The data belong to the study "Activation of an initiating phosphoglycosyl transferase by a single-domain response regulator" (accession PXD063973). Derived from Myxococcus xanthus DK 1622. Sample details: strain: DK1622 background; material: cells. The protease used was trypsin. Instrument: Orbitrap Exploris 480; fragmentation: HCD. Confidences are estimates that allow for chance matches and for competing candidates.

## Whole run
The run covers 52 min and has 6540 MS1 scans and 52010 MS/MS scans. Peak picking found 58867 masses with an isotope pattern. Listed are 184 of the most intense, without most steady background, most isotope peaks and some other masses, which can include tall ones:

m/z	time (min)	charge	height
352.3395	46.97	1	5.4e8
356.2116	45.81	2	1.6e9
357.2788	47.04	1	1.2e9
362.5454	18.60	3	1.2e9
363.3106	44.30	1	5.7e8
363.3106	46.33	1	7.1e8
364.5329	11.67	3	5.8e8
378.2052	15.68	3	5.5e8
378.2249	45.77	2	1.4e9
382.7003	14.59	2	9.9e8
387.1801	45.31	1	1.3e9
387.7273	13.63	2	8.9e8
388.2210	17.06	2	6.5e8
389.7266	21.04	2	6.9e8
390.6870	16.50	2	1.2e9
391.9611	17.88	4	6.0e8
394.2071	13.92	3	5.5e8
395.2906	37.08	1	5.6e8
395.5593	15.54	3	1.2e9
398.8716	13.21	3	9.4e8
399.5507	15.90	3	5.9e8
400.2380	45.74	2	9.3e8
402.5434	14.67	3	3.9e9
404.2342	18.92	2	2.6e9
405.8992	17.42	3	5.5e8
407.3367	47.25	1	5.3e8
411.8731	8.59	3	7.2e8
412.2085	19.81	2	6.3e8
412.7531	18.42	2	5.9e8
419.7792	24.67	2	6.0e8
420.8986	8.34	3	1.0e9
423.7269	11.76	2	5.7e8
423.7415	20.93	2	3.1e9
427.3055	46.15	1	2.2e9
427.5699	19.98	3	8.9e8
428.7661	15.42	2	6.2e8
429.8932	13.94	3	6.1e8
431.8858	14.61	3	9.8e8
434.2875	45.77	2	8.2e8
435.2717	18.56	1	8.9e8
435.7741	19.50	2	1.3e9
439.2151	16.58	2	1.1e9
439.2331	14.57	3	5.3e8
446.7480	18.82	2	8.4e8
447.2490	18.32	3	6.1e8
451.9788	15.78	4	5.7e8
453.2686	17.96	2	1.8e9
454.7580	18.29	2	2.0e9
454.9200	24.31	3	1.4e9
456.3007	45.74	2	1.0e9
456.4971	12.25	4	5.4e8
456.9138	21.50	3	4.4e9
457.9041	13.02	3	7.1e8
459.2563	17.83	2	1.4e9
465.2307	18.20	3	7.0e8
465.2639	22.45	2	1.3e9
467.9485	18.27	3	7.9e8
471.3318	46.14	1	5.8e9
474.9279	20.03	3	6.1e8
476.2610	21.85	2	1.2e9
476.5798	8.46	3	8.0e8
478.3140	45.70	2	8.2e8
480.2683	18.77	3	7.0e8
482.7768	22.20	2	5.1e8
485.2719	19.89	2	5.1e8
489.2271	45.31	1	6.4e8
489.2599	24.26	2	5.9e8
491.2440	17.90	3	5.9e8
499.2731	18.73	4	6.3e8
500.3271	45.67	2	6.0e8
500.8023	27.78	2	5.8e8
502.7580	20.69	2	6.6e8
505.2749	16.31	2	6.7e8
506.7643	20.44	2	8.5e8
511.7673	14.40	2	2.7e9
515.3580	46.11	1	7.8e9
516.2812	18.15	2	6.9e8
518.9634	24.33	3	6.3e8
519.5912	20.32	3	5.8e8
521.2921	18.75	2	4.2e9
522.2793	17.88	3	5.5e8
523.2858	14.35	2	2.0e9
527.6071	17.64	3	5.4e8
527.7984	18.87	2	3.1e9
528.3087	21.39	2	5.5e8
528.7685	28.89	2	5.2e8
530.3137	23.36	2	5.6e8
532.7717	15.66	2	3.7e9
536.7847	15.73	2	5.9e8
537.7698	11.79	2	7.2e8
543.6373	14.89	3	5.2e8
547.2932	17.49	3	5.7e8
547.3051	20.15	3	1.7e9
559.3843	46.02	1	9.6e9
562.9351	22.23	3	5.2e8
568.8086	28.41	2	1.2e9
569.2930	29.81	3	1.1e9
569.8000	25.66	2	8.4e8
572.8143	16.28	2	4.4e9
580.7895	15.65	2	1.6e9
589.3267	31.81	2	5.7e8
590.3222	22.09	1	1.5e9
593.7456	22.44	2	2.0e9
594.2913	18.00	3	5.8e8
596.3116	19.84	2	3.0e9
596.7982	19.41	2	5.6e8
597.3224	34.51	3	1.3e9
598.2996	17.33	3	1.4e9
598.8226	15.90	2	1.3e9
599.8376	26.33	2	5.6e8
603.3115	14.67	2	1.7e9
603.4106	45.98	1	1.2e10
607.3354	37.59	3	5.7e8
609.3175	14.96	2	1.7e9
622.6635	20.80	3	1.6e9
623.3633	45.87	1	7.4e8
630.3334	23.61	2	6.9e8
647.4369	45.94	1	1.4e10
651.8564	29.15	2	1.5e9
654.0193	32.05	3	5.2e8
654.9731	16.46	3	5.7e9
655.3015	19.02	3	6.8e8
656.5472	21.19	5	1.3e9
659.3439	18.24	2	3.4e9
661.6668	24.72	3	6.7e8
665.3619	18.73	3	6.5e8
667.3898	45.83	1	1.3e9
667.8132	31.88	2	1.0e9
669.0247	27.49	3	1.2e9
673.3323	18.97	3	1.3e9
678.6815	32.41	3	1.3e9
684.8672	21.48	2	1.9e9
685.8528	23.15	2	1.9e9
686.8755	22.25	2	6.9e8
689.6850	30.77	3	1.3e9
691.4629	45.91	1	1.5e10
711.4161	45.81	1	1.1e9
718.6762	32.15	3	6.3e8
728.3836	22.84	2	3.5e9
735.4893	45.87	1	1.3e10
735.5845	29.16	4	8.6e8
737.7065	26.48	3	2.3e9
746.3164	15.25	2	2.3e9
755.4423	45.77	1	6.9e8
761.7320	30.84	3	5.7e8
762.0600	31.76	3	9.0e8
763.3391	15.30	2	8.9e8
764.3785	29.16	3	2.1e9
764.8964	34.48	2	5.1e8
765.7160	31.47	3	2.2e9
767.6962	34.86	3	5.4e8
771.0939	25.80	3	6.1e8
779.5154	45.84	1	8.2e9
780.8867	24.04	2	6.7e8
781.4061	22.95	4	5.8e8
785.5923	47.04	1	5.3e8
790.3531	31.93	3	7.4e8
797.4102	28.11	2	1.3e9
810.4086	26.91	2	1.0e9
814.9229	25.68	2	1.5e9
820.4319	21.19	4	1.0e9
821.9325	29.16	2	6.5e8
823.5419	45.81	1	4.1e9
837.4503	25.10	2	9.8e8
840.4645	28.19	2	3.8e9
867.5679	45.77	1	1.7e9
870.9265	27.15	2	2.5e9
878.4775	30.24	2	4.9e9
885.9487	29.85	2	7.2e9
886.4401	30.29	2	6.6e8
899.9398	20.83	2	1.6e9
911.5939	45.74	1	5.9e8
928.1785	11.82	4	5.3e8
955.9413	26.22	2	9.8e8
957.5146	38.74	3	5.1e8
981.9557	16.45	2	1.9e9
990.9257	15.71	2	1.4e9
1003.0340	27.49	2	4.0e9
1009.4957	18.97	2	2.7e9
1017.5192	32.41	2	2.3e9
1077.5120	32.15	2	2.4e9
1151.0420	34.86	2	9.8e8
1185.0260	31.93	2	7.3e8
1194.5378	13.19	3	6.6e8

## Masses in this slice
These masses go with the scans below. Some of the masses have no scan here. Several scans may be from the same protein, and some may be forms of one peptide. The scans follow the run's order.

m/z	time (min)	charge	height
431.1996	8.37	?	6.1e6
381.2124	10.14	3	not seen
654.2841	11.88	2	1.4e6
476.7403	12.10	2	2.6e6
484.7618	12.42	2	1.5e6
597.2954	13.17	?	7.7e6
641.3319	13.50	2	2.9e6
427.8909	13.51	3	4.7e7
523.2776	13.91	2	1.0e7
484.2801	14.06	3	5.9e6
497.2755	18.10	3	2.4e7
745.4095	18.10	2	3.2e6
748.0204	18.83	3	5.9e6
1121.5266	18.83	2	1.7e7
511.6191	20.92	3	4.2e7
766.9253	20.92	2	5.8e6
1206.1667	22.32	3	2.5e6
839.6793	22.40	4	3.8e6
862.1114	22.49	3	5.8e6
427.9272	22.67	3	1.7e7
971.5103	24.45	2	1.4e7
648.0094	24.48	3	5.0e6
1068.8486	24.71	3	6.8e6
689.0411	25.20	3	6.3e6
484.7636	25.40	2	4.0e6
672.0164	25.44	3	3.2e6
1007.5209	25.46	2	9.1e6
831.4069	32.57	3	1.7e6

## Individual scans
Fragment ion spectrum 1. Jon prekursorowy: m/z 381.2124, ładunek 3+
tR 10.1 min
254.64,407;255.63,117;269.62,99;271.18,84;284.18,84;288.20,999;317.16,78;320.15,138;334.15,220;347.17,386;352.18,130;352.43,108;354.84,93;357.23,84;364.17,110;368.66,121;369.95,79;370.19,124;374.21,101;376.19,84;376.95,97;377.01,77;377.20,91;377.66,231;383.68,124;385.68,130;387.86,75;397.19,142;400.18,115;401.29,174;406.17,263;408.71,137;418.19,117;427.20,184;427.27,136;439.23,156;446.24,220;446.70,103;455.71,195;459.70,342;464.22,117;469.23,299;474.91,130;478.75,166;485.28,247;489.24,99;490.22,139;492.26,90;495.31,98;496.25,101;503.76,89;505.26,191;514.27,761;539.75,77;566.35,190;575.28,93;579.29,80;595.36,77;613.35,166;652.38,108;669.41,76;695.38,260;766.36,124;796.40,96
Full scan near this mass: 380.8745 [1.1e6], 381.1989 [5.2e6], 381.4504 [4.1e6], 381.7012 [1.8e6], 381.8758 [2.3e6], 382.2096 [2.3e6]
Peaks accounted for: 514.27 -> y10++ | 347.17 -> y3 | 695.38 -> b7 | 446.24 -> y4 | 505.26 -> y10-H2O++ | 566.35 -> b6 | 478.75 -> y9++ | 352.18 -> y7++ | 495.31 -> b5 | 575.28 -> y5
Assignment: LARPGAEVDGR selected as M+1
Match confidence: high, 90%

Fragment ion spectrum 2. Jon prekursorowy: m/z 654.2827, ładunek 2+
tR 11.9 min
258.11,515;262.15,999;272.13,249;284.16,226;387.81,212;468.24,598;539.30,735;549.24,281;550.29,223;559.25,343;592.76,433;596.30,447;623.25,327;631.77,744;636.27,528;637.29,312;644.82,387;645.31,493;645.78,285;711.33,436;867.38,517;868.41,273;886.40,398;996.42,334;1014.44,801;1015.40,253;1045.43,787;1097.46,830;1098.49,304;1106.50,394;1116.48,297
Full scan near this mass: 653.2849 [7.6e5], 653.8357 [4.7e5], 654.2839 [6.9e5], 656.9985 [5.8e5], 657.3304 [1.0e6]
Peaks accounted for: 1097.46 -> b12-H2O | 1014.44 -> b11 | 468.24 -> b5 | 867.38 -> b10-H2O | 596.30 -> b7 | 711.33 -> b8 | 996.42 -> b11-H2O | 645.78 -> prec-NH3++ | 272.13 -> b3
Assignment: SPSPVGADSSETSS
Match confidence: high, 85%
Alternatives: another sequence or form, very low, 15%

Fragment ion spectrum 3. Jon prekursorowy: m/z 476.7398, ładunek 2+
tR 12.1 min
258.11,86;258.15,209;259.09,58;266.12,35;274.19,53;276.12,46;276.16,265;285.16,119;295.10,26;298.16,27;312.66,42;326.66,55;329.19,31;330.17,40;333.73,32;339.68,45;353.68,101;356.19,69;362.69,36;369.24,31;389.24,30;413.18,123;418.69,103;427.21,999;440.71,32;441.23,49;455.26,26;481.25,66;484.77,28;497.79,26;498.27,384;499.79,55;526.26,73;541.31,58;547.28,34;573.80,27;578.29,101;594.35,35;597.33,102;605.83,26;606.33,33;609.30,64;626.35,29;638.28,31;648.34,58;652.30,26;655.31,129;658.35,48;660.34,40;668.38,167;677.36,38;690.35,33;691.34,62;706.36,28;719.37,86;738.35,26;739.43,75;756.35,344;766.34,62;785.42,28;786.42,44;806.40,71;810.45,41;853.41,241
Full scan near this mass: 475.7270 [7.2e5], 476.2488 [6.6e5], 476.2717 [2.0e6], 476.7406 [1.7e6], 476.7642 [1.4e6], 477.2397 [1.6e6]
Peaks accounted for: 427.21 -> y7++ | 756.35 -> y6 | 853.41 -> y7 | 655.31 -> y5 | 413.18 -> y3 | 418.69 -> y7-NH3++ | 578.29 -> int PTELH | 258.11 -> y2-H2O | 526.26 -> y4 | 259.09 -> y2-NH3 | 441.23 -> int PTEL | 276.12 -> y2 | 677.36 -> b6 | 266.12 -> int HQ | 638.28 -> y5-NH3
Assignment: VPTELHQE
Match confidence: very high, 99%

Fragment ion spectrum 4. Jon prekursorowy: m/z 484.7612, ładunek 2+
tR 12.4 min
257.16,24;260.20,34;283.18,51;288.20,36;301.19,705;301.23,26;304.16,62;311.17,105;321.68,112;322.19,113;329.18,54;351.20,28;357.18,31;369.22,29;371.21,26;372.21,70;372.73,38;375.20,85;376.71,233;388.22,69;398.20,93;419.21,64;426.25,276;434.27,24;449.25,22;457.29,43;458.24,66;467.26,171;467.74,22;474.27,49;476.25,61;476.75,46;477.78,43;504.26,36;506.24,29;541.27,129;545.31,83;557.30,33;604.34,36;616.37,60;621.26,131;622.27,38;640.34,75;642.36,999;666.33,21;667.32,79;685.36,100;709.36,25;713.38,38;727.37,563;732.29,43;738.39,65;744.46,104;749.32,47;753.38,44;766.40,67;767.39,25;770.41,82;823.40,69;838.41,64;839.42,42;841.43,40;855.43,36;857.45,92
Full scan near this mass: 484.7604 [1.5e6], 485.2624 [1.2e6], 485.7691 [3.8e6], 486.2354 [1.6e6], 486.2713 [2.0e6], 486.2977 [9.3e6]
Peaks accounted for: 301.19 -> a3 | 727.37 -> y7 | 426.25 -> y4 | 541.27 -> y5 | 311.17 -> b3-H2O | 640.34 -> y6 | 419.21 -> y8-H2O++ | 838.41 -> y8-NH3 | 476.25 -> prec-NH3++ | 329.18 -> b3 | 855.43 -> y8 | 369.22 -> y3 | 709.36 -> y7-H2O
Assignment: LQSVDGPPR
Match confidence: very high, 99%

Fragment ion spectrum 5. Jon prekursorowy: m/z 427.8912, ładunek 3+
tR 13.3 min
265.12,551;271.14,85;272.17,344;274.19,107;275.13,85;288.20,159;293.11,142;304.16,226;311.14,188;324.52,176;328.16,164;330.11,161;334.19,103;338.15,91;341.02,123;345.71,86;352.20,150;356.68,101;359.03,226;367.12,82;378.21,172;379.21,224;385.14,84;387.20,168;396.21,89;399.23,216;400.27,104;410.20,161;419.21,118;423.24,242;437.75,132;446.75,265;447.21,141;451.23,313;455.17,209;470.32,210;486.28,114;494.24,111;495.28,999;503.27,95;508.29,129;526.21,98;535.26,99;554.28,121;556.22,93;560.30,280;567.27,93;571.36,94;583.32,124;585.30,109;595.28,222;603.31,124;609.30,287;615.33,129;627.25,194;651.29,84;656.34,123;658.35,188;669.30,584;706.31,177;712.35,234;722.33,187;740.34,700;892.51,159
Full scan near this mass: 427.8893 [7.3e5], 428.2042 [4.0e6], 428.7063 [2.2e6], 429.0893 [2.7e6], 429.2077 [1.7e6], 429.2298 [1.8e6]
Peaks accounted for: 495.28 -> y9++ | 265.12 -> a2 | 446.75 -> y8++ | 470.32 -> y4 | 892.51 -> y8 | 293.11 -> b2 | 437.75 -> y8-H2O++ | 554.28 -> b10++ | 419.21 -> int PPSH | 486.28 -> y9-H2O++ | 274.19 -> y2 | 571.36 -> y5 | 345.71 -> y6-H2O++
Assignment: YEPPSHTPVVR
Match confidence: very high, 99%

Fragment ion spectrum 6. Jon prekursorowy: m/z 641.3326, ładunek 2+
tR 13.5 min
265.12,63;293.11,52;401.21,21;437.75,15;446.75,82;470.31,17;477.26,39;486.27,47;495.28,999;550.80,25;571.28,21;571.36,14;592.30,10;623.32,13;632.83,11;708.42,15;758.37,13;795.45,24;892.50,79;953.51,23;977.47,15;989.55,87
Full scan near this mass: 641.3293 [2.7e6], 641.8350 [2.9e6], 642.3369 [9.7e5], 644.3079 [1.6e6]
The same neutral mass as scan 5, at another charge and at about the same time. The peaks in common include scan 5's b2, y4, y8, y8++ and y9++.
Peaks accounted for: 495.28 -> y9++ | 989.55 -> y9 | 446.75 -> y8++ | 892.50 -> y8 | 265.12 -> a2 | 293.11 -> b2 | 486.27 -> y9-H2O++ | 550.80 -> y10-H2O++ | 795.45 -> y7 | 470.31 -> y4 | 437.75 -> y8-H2O++ | 708.42 -> y6
Assignment: YEPPSHTPVVR
Match confidence: very high, 99%

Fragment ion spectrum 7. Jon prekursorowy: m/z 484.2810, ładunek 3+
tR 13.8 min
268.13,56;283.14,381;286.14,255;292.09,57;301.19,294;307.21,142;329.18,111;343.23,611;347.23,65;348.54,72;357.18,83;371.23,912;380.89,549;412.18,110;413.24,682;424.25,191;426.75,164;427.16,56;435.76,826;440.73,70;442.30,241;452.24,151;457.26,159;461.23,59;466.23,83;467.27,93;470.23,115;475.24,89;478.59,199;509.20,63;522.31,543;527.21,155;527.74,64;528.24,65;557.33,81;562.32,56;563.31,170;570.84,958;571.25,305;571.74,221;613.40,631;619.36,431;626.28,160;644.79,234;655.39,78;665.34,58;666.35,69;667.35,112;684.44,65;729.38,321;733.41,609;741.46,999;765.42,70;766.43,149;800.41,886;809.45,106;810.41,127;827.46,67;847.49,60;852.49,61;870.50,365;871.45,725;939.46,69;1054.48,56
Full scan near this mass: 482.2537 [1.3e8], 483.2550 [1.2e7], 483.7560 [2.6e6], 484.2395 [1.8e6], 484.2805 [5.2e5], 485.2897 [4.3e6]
Peaks accounted for: 570.84 -> y10++ | 413.24 -> y11+++ | 733.41 -> y6-NH3 | 522.31 -> y9++ | 619.36 -> y11++ | 424.25 -> y7++ | 847.49 -> y7 | 562.32 -> y10-NH3++
Assignment: AAAPPPVPPQRPPR
Match confidence: high, 90%

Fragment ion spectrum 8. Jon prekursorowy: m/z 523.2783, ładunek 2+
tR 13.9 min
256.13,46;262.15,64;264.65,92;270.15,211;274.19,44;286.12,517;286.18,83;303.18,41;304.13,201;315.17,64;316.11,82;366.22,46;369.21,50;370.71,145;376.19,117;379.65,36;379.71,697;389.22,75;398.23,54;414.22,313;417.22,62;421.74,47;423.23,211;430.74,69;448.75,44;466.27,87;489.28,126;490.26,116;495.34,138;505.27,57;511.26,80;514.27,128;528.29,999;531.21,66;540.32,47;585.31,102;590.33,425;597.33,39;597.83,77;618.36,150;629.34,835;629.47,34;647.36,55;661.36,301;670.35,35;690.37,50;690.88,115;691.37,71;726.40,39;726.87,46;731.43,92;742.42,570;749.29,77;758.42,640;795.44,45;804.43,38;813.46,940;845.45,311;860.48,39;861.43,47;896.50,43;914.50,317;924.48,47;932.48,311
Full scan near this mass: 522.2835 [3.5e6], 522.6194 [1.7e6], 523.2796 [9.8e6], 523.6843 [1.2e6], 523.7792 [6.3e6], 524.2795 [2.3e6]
Peaks accounted for: 528.29 -> y4 | 813.46 -> y7 | 629.34 -> y5 | 742.42 -> y6 | 286.12 -> b3-H2O | 914.50 -> y8 | 304.13 -> b3 | 514.27 -> prec-H2O++ | 264.65 -> y4++ | 511.26 -> y4-NH3 | 389.22 -> a4 | 315.17 -> y5++ | 417.22 -> b4 | 398.23 -> y7-H2O++ | 795.44 -> y7-H2O | 448.75 -> y8-H2O++ | 896.50 -> y8-H2O | 303.18 -> y2
Assignment: MTALTPQQR
Match confidence: very high, 99%
Probably mixed in: LSSPATLNSR, 2+, precursor 523.29. Ions: 262.15 -> y2 | 376.19 -> y3 | 489.28 -> y4 | 590.33 -> y5 | 661.36 -> y6 | 758.42 -> y7 | 845.45 -> y8 | 932.48 -> y9

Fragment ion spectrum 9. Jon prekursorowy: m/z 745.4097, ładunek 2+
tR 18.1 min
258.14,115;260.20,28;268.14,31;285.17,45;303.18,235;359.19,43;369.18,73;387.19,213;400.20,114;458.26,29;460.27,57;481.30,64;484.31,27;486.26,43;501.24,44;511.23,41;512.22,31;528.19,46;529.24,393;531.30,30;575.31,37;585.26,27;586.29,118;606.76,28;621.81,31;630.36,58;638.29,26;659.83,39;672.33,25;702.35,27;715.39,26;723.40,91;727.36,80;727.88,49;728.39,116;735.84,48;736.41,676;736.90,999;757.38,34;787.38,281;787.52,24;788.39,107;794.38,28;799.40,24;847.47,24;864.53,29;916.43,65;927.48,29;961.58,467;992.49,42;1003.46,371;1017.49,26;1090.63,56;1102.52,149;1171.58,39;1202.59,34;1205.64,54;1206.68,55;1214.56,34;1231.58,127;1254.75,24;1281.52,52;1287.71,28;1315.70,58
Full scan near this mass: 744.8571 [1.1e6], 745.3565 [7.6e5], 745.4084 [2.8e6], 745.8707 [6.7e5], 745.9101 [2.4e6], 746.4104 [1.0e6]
Peaks accounted for: 736.90 -> prec-NH3++ | 736.41 -> prec-H2O++ | 961.58 -> y9 | 529.24 -> b4 | 400.20 -> b3 | 481.30 -> y9++ | 1315.70 -> b12 | 1090.63 -> y10 | 1205.64 -> y11 | 285.17 -> b2 | 501.24 -> a4 | 992.49 -> b9 | 511.23 -> b4-H2O | 268.14 -> b2-NH3 | 512.22 -> b4-NH3 | 864.53 -> y8 | 1287.71 -> a12 | 794.38 -> b7
Assignment: QRDEPPAPTPIIR
Match confidence: very high, 99%

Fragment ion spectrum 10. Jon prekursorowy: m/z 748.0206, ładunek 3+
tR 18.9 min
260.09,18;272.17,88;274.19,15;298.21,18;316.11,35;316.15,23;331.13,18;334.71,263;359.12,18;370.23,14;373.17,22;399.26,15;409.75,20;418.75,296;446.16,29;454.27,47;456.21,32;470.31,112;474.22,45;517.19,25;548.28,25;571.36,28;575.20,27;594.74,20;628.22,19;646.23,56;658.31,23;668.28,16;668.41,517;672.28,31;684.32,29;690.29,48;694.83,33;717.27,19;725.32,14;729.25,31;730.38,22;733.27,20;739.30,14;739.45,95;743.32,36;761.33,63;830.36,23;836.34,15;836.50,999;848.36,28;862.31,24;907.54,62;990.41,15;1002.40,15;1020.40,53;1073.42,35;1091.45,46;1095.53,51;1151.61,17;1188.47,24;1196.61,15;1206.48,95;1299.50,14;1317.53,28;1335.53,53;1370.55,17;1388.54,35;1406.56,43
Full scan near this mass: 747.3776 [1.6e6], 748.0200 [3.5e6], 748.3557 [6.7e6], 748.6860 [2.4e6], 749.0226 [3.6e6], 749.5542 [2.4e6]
Peaks accounted for: 836.50 -> y8 | 668.41 -> y6 | 418.75 -> y8++ | 334.71 -> y6++ | 470.31 -> y4 | 739.45 -> y7 | 1206.48 -> b13 | 761.33 -> b8 | 907.54 -> y9 | 1335.53 -> b14 | 690.29 -> b7 | 454.27 -> y9++ | 1091.45 -> b12 | 474.22 -> b5 | 1406.56 -> b15 | 743.32 -> b8-H2O | 1388.54 -> b15-H2O | 456.21 -> b5-H2O | 672.28 -> b7-H2O | 571.36 -> y5 | 848.36 -> b9 | 1188.47 -> b13-H2O | 830.36 -> b9-H2O | 316.15 -> b3 | 373.17 -> b4 | 409.75 -> y8-H2O++ | 260.09 -> int SGD | 359.12 -> int GDAD | 331.13 -> int ASGD | 1151.61 -> y11 | 1002.40 -> b11-H2O | 274.19 -> y2 | 370.23 -> y7++
Assignment: TDVGTSEASGDADEAPAPTPVVR
Match confidence: very high, 99%

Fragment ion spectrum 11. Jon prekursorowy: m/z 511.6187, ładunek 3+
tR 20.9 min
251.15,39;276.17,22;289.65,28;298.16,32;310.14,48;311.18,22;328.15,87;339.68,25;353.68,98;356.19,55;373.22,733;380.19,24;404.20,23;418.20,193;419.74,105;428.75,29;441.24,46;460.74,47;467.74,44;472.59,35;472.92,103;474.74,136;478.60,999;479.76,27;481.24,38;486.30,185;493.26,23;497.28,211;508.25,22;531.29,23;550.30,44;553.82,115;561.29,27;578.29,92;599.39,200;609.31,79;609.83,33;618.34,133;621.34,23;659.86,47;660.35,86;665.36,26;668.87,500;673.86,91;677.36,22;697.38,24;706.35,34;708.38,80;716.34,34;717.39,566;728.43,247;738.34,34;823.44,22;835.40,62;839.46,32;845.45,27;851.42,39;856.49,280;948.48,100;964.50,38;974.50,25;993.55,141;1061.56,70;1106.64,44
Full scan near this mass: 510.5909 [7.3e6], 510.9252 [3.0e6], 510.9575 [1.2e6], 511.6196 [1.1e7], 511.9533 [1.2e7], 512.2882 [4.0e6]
Compared with scan 3, this peptide measures about 580.37 Da heavier. The peaks in common include that scan's b6. Moved by the same mass, divided by the ion's charge: that scan's y2 to 856.49 (y7 here), y3 to 993.55 (y8 here), y4 to 1106.64 (y9 here), y7++ to 717.39 (y12++ here).
Peaks accounted for: 478.60 -> y12+++ | 373.22 -> y3 | 717.39 -> y12++ | 668.87 -> y11++ | 856.49 -> y7 | 728.43 -> y6 | 497.28 -> y8++ | 599.39 -> y5 | 486.30 -> y4 | 993.55 -> y8 | 618.34 -> y10++ | 553.82 -> y9++ | 419.74 -> y7-H2O++ | 578.29 -> int PTELH | 328.15 -> int PTE | 660.35 -> y11-NH3++ | 708.38 -> y12-H2O++ | 356.19 -> y3-NH3 | 310.14 -> int PTE-H2O | 659.86 -> y11-H2O++ | 441.24 -> int PTEL | 467.74 -> b8++ | 1106.64 -> y9 | 251.15 -> int LH | 481.24 -> int TELH | 706.35 -> int PTELHQ | 609.83 -> y10-NH3++ | 839.46 -> y7-NH3 | 428.75 -> y7++ | 380.19 -> int ELH | 677.36 -> b6 | 276.17 -> y2 | 508.25 -> int ELHQ
Assignment: VPTELHQELIPTR
Match confidence: very high, 99%

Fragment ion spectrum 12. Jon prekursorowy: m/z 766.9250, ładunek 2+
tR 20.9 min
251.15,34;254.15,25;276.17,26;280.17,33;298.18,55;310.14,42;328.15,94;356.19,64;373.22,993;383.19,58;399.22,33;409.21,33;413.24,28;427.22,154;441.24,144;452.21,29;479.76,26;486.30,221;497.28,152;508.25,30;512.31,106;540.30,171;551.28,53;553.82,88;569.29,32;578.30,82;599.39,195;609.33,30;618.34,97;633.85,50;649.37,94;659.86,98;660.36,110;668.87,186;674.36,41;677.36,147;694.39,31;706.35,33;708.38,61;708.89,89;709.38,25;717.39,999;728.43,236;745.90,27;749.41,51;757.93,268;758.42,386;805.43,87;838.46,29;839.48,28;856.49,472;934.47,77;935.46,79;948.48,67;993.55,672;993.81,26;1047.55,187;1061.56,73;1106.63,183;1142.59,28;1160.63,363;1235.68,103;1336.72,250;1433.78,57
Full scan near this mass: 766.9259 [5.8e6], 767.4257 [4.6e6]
The same neutral mass as scan 11, in a different charge state and at about the same time. The peaks in common include that scan's y7, y8, y8++, y9, y9++, y10++, y11++ and y12++.
Peaks accounted for: 717.39 -> y12++ | 373.22 -> y3 | 993.55 -> y8 | 856.49 -> y7 | 1160.63 -> b10 | 757.93 -> prec-H2O++ | 1336.72 -> y11 | 728.43 -> y6 | 486.30 -> y4 | 599.39 -> y5 | 1047.55 -> b9 | 668.87 -> y11++ | 1106.63 -> y9 | 540.30 -> b5 | 427.22 -> b4 | 497.28 -> y8++ | 677.36 -> b6 | 441.24 -> int PTEL | 660.36 -> y11-H2O++ 13C | 512.31 -> a5 | 1235.68 -> y10 | 659.86 -> y11-H2O++ | 618.34 -> y10++ | 328.15 -> int PTE | 649.37 -> a6 | 708.89 -> y12-H2O++ 13C | 553.82 -> y9++ | 805.43 -> b7 | 935.46 -> b8 13C | 934.47 -> b8 | 356.19 -> y3-NH3 | 708.38 -> y12-H2O++ | 1433.78 -> y12 | 298.18 -> b3 | 310.14 -> int PTE-H2O | 251.15 -> int LH | 280.17 -> b3-H2O | 706.35 -> int PTELHQ | 399.22 -> a4 | 409.21 -> b4-H2O | 609.33 -> y10-H2O++ | 508.25 -> int ELHQ | 276.17 -> y2
Assignment: VPTELHQELIPTR
Match confidence: very high, 99%

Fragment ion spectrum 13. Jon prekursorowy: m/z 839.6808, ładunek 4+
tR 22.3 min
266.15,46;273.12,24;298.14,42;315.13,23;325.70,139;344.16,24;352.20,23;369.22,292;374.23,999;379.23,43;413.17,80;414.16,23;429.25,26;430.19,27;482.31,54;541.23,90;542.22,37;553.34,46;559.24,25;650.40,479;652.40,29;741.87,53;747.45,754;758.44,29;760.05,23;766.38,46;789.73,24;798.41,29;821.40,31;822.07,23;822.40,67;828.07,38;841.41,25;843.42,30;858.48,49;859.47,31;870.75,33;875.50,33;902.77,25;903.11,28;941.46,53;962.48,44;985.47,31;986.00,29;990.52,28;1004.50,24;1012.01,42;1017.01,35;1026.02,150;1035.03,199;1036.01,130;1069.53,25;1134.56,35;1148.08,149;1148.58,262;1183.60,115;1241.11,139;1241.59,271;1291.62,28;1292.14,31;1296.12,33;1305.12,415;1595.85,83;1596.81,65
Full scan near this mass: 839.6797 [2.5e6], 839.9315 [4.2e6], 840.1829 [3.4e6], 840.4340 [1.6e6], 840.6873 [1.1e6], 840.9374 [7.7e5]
Peaks accounted for: 374.23 -> y7++ | 747.45 -> y7 | 650.40 -> y6 | 1305.12 -> b26++ | 369.22 -> y3 | 1148.58 -> b23++ 13C | 1035.03 -> b21++ | 1026.02 -> b21-H2O++ | 1148.08 -> b23++ | 1241.11 -> b25++ | 325.70 -> y6++ | 1183.60 -> b24++ | 541.23 -> int PEADQ | 1595.85 -> b16 | 413.17 -> int PEAD | 482.31 -> y4 | 941.46 -> b10 | 858.48 -> y8-NH3 | 553.34 -> y5 | 266.15 -> int PPA | 379.23 -> int PPAL | 298.14 -> int PEA | 542.22 -> b7-NH3 | 875.50 -> y8 | 1296.12 -> b26-H2O++ | 798.41 -> b16++ | 990.52 -> y9 | 559.24 -> b7 | 902.77 -> b27+++ | 344.16 -> b5 | 273.12 -> b4 | 315.13 -> int ADQ | 352.20 -> y3-NH3
Assignment: GGASANTPERPPPILHPSTSTPEADQPPALPPR
Match confidence: high, 90%

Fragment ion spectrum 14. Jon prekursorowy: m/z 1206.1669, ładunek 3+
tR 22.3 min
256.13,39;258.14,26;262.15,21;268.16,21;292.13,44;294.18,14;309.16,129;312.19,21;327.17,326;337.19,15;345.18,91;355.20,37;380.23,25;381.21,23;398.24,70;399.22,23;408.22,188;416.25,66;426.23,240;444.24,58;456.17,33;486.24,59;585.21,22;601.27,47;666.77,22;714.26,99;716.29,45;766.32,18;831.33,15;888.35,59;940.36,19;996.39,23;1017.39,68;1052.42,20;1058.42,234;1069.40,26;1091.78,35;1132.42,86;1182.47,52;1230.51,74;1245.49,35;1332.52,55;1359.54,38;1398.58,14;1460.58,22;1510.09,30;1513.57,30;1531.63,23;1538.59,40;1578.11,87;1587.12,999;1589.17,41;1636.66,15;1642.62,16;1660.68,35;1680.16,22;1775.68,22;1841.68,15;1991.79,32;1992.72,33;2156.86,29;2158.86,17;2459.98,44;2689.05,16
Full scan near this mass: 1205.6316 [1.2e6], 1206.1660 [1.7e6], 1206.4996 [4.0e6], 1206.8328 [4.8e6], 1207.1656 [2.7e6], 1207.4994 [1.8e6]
Peaks accounted for: 1587.12 -> y29++ | 327.17 -> b4-H2O | 426.23 -> b5-H2O | 345.18 -> b4 | 1578.11 -> y29-H2O++ | 1132.42 -> y10 | 1230.51 -> y22++ | 1017.39 -> y9 | 416.25 -> a5 | 888.35 -> y8 | 486.24 -> y4 | 444.24 -> b5 | 1332.52 -> y12 | 601.27 -> y5 | 716.29 -> y6 | 292.13 -> y5-H2O++ | 2459.98 -> y22 | 1538.59 -> y28++ | 1359.54 -> y24++ | 1245.49 -> y11 | 1660.68 -> y15 | 456.17 -> int PGGED | 1991.79 -> y18 | 1510.09 -> y27++ | 2156.86 -> b21 | 258.14 -> b3 | 996.39 -> y18++ | 1531.63 -> y14 | 585.21 -> int PGGEDE | 1680.16 -> y31++ | 1460.58 -> y13 | 666.77 -> y12++ | 1775.68 -> y16 | 262.15 -> y2 | 766.32 -> y14++ | 831.33 -> y7 | 1636.66 -> y30++
Assignment: ASVSVPGGEDEEPEEISEDEAQSIDEGDDDSHSR
Match confidence: very high, 99%

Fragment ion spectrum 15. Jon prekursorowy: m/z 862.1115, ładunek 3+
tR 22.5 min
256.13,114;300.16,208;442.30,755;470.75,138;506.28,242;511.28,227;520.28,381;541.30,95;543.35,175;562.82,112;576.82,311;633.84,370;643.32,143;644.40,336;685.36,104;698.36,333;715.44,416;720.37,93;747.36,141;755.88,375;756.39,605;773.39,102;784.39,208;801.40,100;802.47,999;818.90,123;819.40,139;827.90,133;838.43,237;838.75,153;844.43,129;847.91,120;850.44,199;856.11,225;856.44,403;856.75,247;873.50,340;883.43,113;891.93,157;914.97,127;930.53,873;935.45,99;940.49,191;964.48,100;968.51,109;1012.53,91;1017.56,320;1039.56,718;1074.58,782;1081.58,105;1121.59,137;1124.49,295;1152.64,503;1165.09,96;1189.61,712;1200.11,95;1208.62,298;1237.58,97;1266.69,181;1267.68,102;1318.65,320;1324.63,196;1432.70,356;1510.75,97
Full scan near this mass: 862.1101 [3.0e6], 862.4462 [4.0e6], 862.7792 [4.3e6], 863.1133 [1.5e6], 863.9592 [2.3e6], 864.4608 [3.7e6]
Peaks accounted for: 802.47 -> y8 | 930.53 -> y10 | 1074.58 -> y12 | 442.30 -> y4 | 1039.56 -> b11 | 1189.61 -> y13 | 756.39 -> b15++ 13C | 1152.64 -> b12 | 715.44 -> y7 | 856.44 -> prec-NH3+++ | 520.28 -> b11++ | 755.88 -> b15++ | 633.84 -> b13++ | 1432.70 -> y15 | 873.50 -> y9 | 644.40 -> y6 | 698.36 -> b14++ | 1318.65 -> y14 | 1017.56 -> y11 | 576.82 -> b12++ | 1208.62 -> y25++ | 838.43 -> y26+++ | 511.28 -> b11-H2O++ | 856.11 -> prec-H2O+++ | 784.39 -> b16++ | 940.49 -> b10 | 1266.69 -> b13 | 543.35 -> y5 | 891.93 -> b19++ | 643.32 -> b7 | 747.36 -> b15-NH3++ | 819.40 -> b17-NH3++ | 470.75 -> b10++ | 1121.59 -> y23++ | 827.90 -> b17++ | 914.97 -> y19++ | 818.90 -> b17-H2O++ | 847.91 -> b18-NH3++ | 256.13 -> b3 | 883.43 -> b19-NH3++ | 773.39 -> y16++ | 935.45 -> b20++ | 1510.75 -> b15 | 1165.09 -> y24++ | 1200.11 -> y25-NH3++
Assignment: APSSSGRLPSVLNEDGSGASATTPVVK
Match confidence: very high, 99%
Probably mixed in: VAEVSIC(cam)YTGDVANPK, 2+, precursor 861.92. Ions: 300.16 -> b3 | 964.48 -> y9 | 1237.58 -> y11 | 1324.63 -> y12

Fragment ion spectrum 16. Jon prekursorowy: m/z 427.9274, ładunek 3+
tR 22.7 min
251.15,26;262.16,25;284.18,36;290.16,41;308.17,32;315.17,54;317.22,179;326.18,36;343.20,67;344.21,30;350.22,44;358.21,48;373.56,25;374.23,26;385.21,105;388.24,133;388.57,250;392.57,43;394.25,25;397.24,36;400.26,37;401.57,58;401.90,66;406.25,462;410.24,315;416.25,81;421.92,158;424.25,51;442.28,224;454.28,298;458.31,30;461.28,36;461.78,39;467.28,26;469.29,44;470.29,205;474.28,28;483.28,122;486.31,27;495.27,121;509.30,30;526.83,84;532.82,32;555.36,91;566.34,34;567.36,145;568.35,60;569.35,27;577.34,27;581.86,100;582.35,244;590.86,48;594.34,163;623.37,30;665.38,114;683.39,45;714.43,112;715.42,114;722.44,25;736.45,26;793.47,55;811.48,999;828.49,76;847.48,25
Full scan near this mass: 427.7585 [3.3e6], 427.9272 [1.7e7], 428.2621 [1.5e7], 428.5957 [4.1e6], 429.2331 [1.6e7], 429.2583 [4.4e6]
Peaks accounted for: 811.48 -> y7-NH3 | 406.25 -> y7-NH3++ | 454.28 -> b4 | 421.92 -> prec-H2O+++ | 567.36 -> b5 | 715.42 -> y6 | 828.49 -> y7 | 358.21 -> y6++ | 469.29 -> b8++ | 284.18 -> b5++ | 532.82 -> y9-NH3++ | 458.31 -> y4 | 569.35 -> y5-NH3
Assignment: LSRPLEQLVAR
Match confidence: low, 60%
Alternatives: another sequence or form, low, 40%

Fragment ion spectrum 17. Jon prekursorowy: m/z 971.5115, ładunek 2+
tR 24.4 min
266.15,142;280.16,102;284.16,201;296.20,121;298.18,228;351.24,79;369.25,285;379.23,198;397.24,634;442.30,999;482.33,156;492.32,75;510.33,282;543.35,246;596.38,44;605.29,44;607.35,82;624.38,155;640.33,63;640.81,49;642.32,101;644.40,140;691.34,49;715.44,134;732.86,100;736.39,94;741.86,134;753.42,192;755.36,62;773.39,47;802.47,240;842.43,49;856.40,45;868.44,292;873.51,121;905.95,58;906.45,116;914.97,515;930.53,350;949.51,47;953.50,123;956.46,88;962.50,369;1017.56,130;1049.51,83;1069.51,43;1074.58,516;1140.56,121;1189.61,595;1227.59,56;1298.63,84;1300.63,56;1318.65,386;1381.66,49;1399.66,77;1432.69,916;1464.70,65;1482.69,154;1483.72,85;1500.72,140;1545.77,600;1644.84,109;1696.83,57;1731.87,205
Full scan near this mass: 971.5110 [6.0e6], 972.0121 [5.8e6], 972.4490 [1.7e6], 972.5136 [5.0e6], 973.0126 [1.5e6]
Compared with scan 15, the neutral mass is about 642.30 Da lighter. Shared peaks include that scan's y10, y11, y12, y13, y14, y15, y16++ and y19++. Shifted by that mass: that scan's b11 to 397.24 (b4 here), b12 to 510.33 (b5 here), b13 to 624.38 (b6 here), b15 to 868.44 (b8 here).
Peaks accounted for: 442.30 -> y4 | 1432.69 -> y15 | 397.24 -> b4 | 1545.77 -> y16 | 1189.61 -> y13 | 1074.58 -> y12 | 914.97 -> y19++ | 1318.65 -> y14 | 962.50 -> prec-H2O++ | 930.53 -> y10 | 868.44 -> b8 | 369.25 -> a4 | 510.33 -> b5 | 543.35 -> y5 | 802.47 -> y8 | 298.18 -> b3 | 1731.87 -> y18 | 284.16 -> int PSV | 379.23 -> b4-H2O | 753.42 -> b7 | 482.33 -> a5 | 624.38 -> b6 | 1482.69 -> b16-H2O | 266.15 -> int PSV-H2O | 1500.72 -> b16 | 644.40 -> y6 | 715.44 -> y7 | 1017.56 -> y11 | 873.51 -> y9 | 296.20 -> int PVV | 1140.56 -> b12 | 906.45 -> y19-NH3++ | 1644.84 -> y17 | 280.16 -> b3-H2O | 736.39 -> b7-NH3 | 1298.63 -> b14 | 607.35 -> b6-NH3 | 1399.66 -> b15 | 492.32 -> b5-H2O | 640.33 -> int PSVLNE | 1696.83 -> b18 | 1300.63 -> y14-H2O | 1227.59 -> b13 | 1381.66 -> b15-H2O | 773.39 -> y16++ | 596.38 -> a6 | 1069.51 -> b11
Assignment: LPSVLNEDGSGASATTPVVK
Match confidence: very high, 99%

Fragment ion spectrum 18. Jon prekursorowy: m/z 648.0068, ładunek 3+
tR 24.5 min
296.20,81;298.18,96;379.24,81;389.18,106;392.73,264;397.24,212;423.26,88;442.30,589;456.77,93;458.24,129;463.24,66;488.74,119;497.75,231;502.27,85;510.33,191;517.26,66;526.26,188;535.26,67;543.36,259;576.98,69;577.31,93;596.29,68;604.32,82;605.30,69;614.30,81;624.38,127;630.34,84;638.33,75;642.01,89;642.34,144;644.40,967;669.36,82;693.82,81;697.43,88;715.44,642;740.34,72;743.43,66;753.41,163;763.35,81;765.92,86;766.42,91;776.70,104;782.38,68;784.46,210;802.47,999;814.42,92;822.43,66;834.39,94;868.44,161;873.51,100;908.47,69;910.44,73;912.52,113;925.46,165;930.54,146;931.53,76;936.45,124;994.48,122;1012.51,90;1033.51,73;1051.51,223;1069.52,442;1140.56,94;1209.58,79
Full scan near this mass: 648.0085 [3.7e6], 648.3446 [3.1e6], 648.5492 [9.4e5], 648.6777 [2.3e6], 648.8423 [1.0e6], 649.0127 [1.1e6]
Same neutral mass as scan 17, at another charge and at about the same time. Shared peaks include that scan's b12, y4, y5, y6, y7, y8, y9 and y10.
Peaks accounted for: 802.47 -> y8 | 644.40 -> y6 | 715.44 -> y7 | 442.30 -> y4 | 1069.52 -> b11 | 392.73 -> y8-H2O++ | 543.36 -> y5 | 1051.51 -> b11-H2O | 397.24 -> b4 | 784.46 -> y8-H2O | 510.33 -> b5 | 925.46 -> b9 | 753.41 -> b7 | 868.44 -> b8 | 930.54 -> y10 | 642.34 -> prec-NH3+++ | 624.38 -> b6 | 994.48 -> b10-H2O | 912.52 -> y10-H2O | 873.51 -> y9 | 298.18 -> b3 | 1140.56 -> b12 | 456.77 -> y10-H2O++ | 814.42 -> y17-NH3++ | 1012.51 -> b10 | 642.01 -> prec-H2O+++ | 697.43 -> y7-H2O | 379.24 -> b4-H2O | 296.20 -> int PVV | 1209.58 -> b13-H2O
Assignment: LPSVLNEDGSGASATTPVVK
Match confidence: high, 95%

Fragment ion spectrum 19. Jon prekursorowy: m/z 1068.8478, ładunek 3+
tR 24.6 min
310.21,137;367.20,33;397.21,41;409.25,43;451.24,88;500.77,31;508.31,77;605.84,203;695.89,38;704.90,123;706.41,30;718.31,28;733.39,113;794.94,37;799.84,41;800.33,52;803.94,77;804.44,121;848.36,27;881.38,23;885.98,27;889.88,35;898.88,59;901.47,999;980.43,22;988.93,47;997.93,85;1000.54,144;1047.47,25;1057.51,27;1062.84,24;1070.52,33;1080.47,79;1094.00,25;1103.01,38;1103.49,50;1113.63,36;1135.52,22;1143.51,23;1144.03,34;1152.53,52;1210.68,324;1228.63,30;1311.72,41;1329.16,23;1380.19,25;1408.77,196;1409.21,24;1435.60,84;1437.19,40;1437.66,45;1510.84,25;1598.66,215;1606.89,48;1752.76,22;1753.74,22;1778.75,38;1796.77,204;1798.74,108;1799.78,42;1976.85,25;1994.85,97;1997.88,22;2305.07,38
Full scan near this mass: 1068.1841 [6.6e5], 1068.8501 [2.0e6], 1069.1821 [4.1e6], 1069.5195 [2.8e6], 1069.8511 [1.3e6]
Peaks accounted for: 901.47 -> y9 | 1210.68 -> y12 | 1598.66 -> b16 | 1796.77 -> b18 | 605.84 -> y12++ | 1408.77 -> y14 | 1000.54 -> y10 | 310.21 -> int PIV | 704.90 -> y14++ | 804.44 -> y16++ 13C | 733.39 -> y7 | 1994.85 -> b20 | 451.24 -> y9++ | 997.93 -> b20++ | 1435.60 -> b15 | 1080.47 -> b12 | 508.31 -> int PTPIV | 803.94 -> y16++ | 898.88 -> b18++ | 800.33 -> b16++ 13C | 1152.53 -> b23++ | 1606.89 -> y16 | 988.93 -> b20-H2O++ | 409.25 -> int PTPI | 1311.72 -> y13 | 799.84 -> b16++ | 397.21 -> int PTPT | 1103.01 -> b22++ | 695.89 -> y14-H2O++ | 1778.75 -> b18-H2O | 794.94 -> y16-H2O++ | 1113.63 -> y11 | 889.88 -> b18-H2O++ | 1144.03 -> b23-NH3++ | 367.20 -> y7++ | 500.77 -> y10++ | 718.31 -> b15++ | 848.36 -> b17++ | 1094.00 -> b22-H2O++ | 1976.85 -> b20-H2O | 1062.84 -> prec-H2O+++ | 1329.16 -> y25++
Assignment: ASSSGGTDSSSRPEEYPTPTPIVPAPSSLSSR
Match confidence: high, 90%

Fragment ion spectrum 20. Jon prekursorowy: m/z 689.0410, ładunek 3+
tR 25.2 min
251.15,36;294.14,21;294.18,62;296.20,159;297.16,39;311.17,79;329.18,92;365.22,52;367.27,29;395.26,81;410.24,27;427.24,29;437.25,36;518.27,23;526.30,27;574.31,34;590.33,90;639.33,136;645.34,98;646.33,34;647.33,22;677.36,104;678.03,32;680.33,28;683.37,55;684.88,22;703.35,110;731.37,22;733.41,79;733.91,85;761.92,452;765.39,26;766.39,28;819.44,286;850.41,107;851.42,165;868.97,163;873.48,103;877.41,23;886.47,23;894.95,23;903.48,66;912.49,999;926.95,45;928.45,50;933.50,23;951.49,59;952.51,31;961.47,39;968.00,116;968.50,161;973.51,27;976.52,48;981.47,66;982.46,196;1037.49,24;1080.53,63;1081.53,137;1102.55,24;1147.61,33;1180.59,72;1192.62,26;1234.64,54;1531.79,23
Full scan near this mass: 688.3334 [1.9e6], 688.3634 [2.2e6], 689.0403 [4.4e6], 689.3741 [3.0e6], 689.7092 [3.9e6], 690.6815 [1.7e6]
Peaks accounted for: 912.49 -> y17++ | 761.92 -> y14++ | 819.44 -> y15++ | 868.97 -> y16++ | 968.50 -> y18-NH3++ 13C | 968.00 -> y18-NH3++ | 677.36 -> y6 | 873.48 -> y8 | 645.34 -> b12++ | 329.18 -> b3 | 590.33 -> y5 | 733.91 -> y13++ 13C | 311.17 -> b3-H2O | 733.41 -> y13++ | 903.48 -> y17-H2O++ | 294.18 -> y2 | 951.49 -> b18-NH3++ | 683.37 -> prec-NH3+++ | 365.22 -> y3 | 976.52 -> y18++ | 297.16 -> int PQA | 437.25 -> y8++ | 410.24 -> b4-H2O | 1192.62 -> b11 | 886.47 -> b17++ | 684.88 -> y12++
Assignment: LQSVDGPPRLEPVSPQAFK
Match confidence: very high, 99%

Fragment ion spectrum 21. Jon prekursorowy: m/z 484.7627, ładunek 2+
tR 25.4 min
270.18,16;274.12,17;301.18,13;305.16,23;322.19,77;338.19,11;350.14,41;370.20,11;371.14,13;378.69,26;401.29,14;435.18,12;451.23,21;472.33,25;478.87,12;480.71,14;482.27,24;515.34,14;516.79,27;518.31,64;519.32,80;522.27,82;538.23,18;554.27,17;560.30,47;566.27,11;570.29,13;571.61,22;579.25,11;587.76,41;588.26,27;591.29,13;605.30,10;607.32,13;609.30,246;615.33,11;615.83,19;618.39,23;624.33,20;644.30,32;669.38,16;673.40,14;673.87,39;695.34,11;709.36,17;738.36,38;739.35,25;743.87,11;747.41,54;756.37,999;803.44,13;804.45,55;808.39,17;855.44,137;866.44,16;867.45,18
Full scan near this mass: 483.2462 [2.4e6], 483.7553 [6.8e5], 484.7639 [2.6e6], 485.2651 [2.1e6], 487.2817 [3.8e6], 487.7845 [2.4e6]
Peaks accounted for: 756.37 -> y6 | 609.30 -> y5 | 855.44 -> y7 | 522.27 -> y4 | 322.19 -> y2 | 738.36 -> y6-H2O | 378.69 -> y6++ | 305.16 -> y2-NH3 | 451.23 -> y3 | 591.29 -> y5-H2O | 435.18 -> int FSAE
Assignment: IVFSAEFR
Match confidence: very high, 99%

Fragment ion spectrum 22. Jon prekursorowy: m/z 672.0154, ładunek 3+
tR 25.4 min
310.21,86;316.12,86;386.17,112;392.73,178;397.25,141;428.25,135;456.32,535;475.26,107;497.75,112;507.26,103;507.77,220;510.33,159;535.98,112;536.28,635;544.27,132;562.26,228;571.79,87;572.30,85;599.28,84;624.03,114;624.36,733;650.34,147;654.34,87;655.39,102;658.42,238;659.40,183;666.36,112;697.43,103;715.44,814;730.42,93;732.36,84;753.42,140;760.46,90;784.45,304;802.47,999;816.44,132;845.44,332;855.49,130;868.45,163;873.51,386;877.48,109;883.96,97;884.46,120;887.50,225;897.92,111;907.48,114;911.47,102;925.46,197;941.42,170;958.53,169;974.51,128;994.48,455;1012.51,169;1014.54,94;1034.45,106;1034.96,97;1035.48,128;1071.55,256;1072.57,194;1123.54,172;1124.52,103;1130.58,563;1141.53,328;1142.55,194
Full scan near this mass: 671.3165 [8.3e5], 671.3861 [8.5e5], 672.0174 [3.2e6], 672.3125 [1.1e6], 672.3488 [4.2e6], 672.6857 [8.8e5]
Peaks accounted for: 802.47 -> y8 | 715.44 -> y7 | 536.28 -> y11-H2O++ | 456.32 -> y4 | 994.48 -> b10-H2O | 873.51 -> y9 | 1141.53 -> b11 | 784.45 -> y8-H2O | 658.42 -> y6 | 925.46 -> b9 | 392.73 -> y8-H2O++ | 1123.54 -> b11-H2O | 1012.51 -> b10 | 868.45 -> b8 | 510.33 -> b5 | 397.25 -> b4 | 753.42 -> b7 | 428.25 -> y9-H2O++ | 855.49 -> y9-H2O | 697.43 -> y7-H2O | 1124.52 -> b11-NH3 | 310.21 -> int PIV
Assignment: LPSVLNEDGSEASGTTPIVK
Match confidence: very high, 99%

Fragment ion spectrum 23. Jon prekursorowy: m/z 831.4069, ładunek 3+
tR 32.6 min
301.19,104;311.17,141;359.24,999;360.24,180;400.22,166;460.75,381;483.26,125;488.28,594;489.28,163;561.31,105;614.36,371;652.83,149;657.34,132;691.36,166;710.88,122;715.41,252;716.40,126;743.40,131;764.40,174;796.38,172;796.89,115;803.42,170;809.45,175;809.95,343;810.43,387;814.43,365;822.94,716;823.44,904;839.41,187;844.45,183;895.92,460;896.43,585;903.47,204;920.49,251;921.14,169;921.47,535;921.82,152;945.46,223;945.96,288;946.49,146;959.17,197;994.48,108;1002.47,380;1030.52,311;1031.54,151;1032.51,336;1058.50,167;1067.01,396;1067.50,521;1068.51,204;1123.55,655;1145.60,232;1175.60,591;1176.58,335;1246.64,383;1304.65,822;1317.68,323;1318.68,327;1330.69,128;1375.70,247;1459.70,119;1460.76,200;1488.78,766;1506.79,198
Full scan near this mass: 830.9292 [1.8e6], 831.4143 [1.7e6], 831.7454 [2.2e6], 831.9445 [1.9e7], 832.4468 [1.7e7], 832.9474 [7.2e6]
Peaks accounted for: 1123.55 -> y20++ | 896.43 -> y16++ 13C | 895.92 -> y16++ | 1067.01 -> y19++ | 1002.47 -> y18++ | 614.36 -> y6 | 1030.52 -> y9 | 945.96 -> y17++ 13C | 715.41 -> y7 | 945.46 -> y17++ | 844.45 -> y8 | 360.24 -> b3 | 1058.50 -> y19-NH3++ | 489.28 -> b4 | 1330.69 -> y12 | 1459.70 -> y13
Assignment: VFLENVEAMEDGKWETPLASAR
Match confidence: very high, 99%

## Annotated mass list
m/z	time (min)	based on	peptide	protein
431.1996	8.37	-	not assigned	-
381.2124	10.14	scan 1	LARPGAEVDGR selected as M+1	Deoxyguanosinetriphosphate triphosphohydrolase (Q1D207)
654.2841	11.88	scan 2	SPSPVGADSSETSS	Glycosyl transferase, group 1 (Q1D822)
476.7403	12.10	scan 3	VPTELHQE	Glycosyl transferase, group 1 (Q1D822)
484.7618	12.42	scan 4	LQSVDGPPR	Glycosyl transferase, group 1 (Q1D822)
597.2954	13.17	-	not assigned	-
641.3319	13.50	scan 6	YEPPSHTPVVR	Glycosyl transferase, group 1 (Q1D822)
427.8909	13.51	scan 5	YEPPSHTPVVR	Glycosyl transferase, group 1 (Q1D822)
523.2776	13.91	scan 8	MTALTPQQR	Glycosyl transferase, group 1 (Q1D822)
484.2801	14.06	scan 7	AAAPPPVPPQRPPR	Glycosyl transferase, group 1 (Q1D822)
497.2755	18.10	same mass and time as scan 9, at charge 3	QRDEPPAPTPIIR	Glycosyl transferase, group 1 (Q1D822)
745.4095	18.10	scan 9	QRDEPPAPTPIIR	Glycosyl transferase, group 1 (Q1D822)
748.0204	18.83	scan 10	TDVGTSEASGDADEAPAPTPVVR	Glycosyl transferase, group 1 (Q1D822)
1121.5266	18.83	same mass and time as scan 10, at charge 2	TDVGTSEASGDADEAPAPTPVVR	Glycosyl transferase, group 1 (Q1D822)
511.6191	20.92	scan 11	VPTELHQELIPTR	Glycosyl transferase, group 1 (Q1D822)
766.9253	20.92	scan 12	VPTELHQELIPTR	Glycosyl transferase, group 1 (Q1D822)
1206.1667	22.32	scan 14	ASVSVPGGEDEEPEEISEDEAQSIDEGDDDSHSR	Glycosyl transferase, group 1 (Q1D822)
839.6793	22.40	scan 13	GGASANTPERPPPILHPSTSTPEADQPPALPPR	Glycosyl transferase, group 1 (Q1D822)
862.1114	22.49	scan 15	APSSSGRLPSVLNEDGSGASATTPVVK	Glycosyl transferase, group 1 (Q1D822)
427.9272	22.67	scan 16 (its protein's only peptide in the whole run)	LSRPLEQLVAR (uncertain)	histidine kinase (Q1DBP2), if the peptide is right (rests on one peptide)
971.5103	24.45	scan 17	LPSVLNEDGSGASATTPVVK	Glycosyl transferase, group 1 (Q1D822)
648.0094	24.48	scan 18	LPSVLNEDGSGASATTPVVK	Glycosyl transferase, group 1 (Q1D822)
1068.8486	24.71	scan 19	ASSSGGTDSSSRPEEYPTPTPIVPAPSSLSSR	Glycosyl transferase, group 1 (Q1D822)
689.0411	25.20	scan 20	LQSVDGPPRLEPVSPQAFK	Glycosyl transferase, group 1 (Q1D822)
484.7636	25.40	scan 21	IVFSAEFR	Deoxyguanosinetriphosphate triphosphohydrolase (Q1D207)
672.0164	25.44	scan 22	LPSVLNEDGSEASGTTPIVK	Glycosyl transferase, group 1 (Q1D822)
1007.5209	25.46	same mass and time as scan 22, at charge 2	LPSVLNEDGSEASGTTPIVK	Glycosyl transferase, group 1 (Q1D822)
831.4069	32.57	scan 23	VFLENVEAMEDGKWETPLASAR	Deoxyguanosinetriphosphate triphosphohydrolase (Q1D207)

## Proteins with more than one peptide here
- Scans 1, 21 and 23: 3 peptides of Deoxyguanosinetriphosphate triphosphohydrolase (MXAN_5163, Q1D207). These scans cover residues 36-43, 131-141 and 322-343 of its 472 residues.
- Scans 2, 3, 4, 5, 6, 7, 8, 9, 10, 11, 12, 13, 14, 15, 17, 18, 19, 20 and 22: 16 peptides of Glycosyl transferase, group 1 (MXAN_2992, Q1D822). These scans cover residues 584-630, 638-651, 665-687, 695-705, 711-768, 781-789 and 815-914 of its 1030 residues.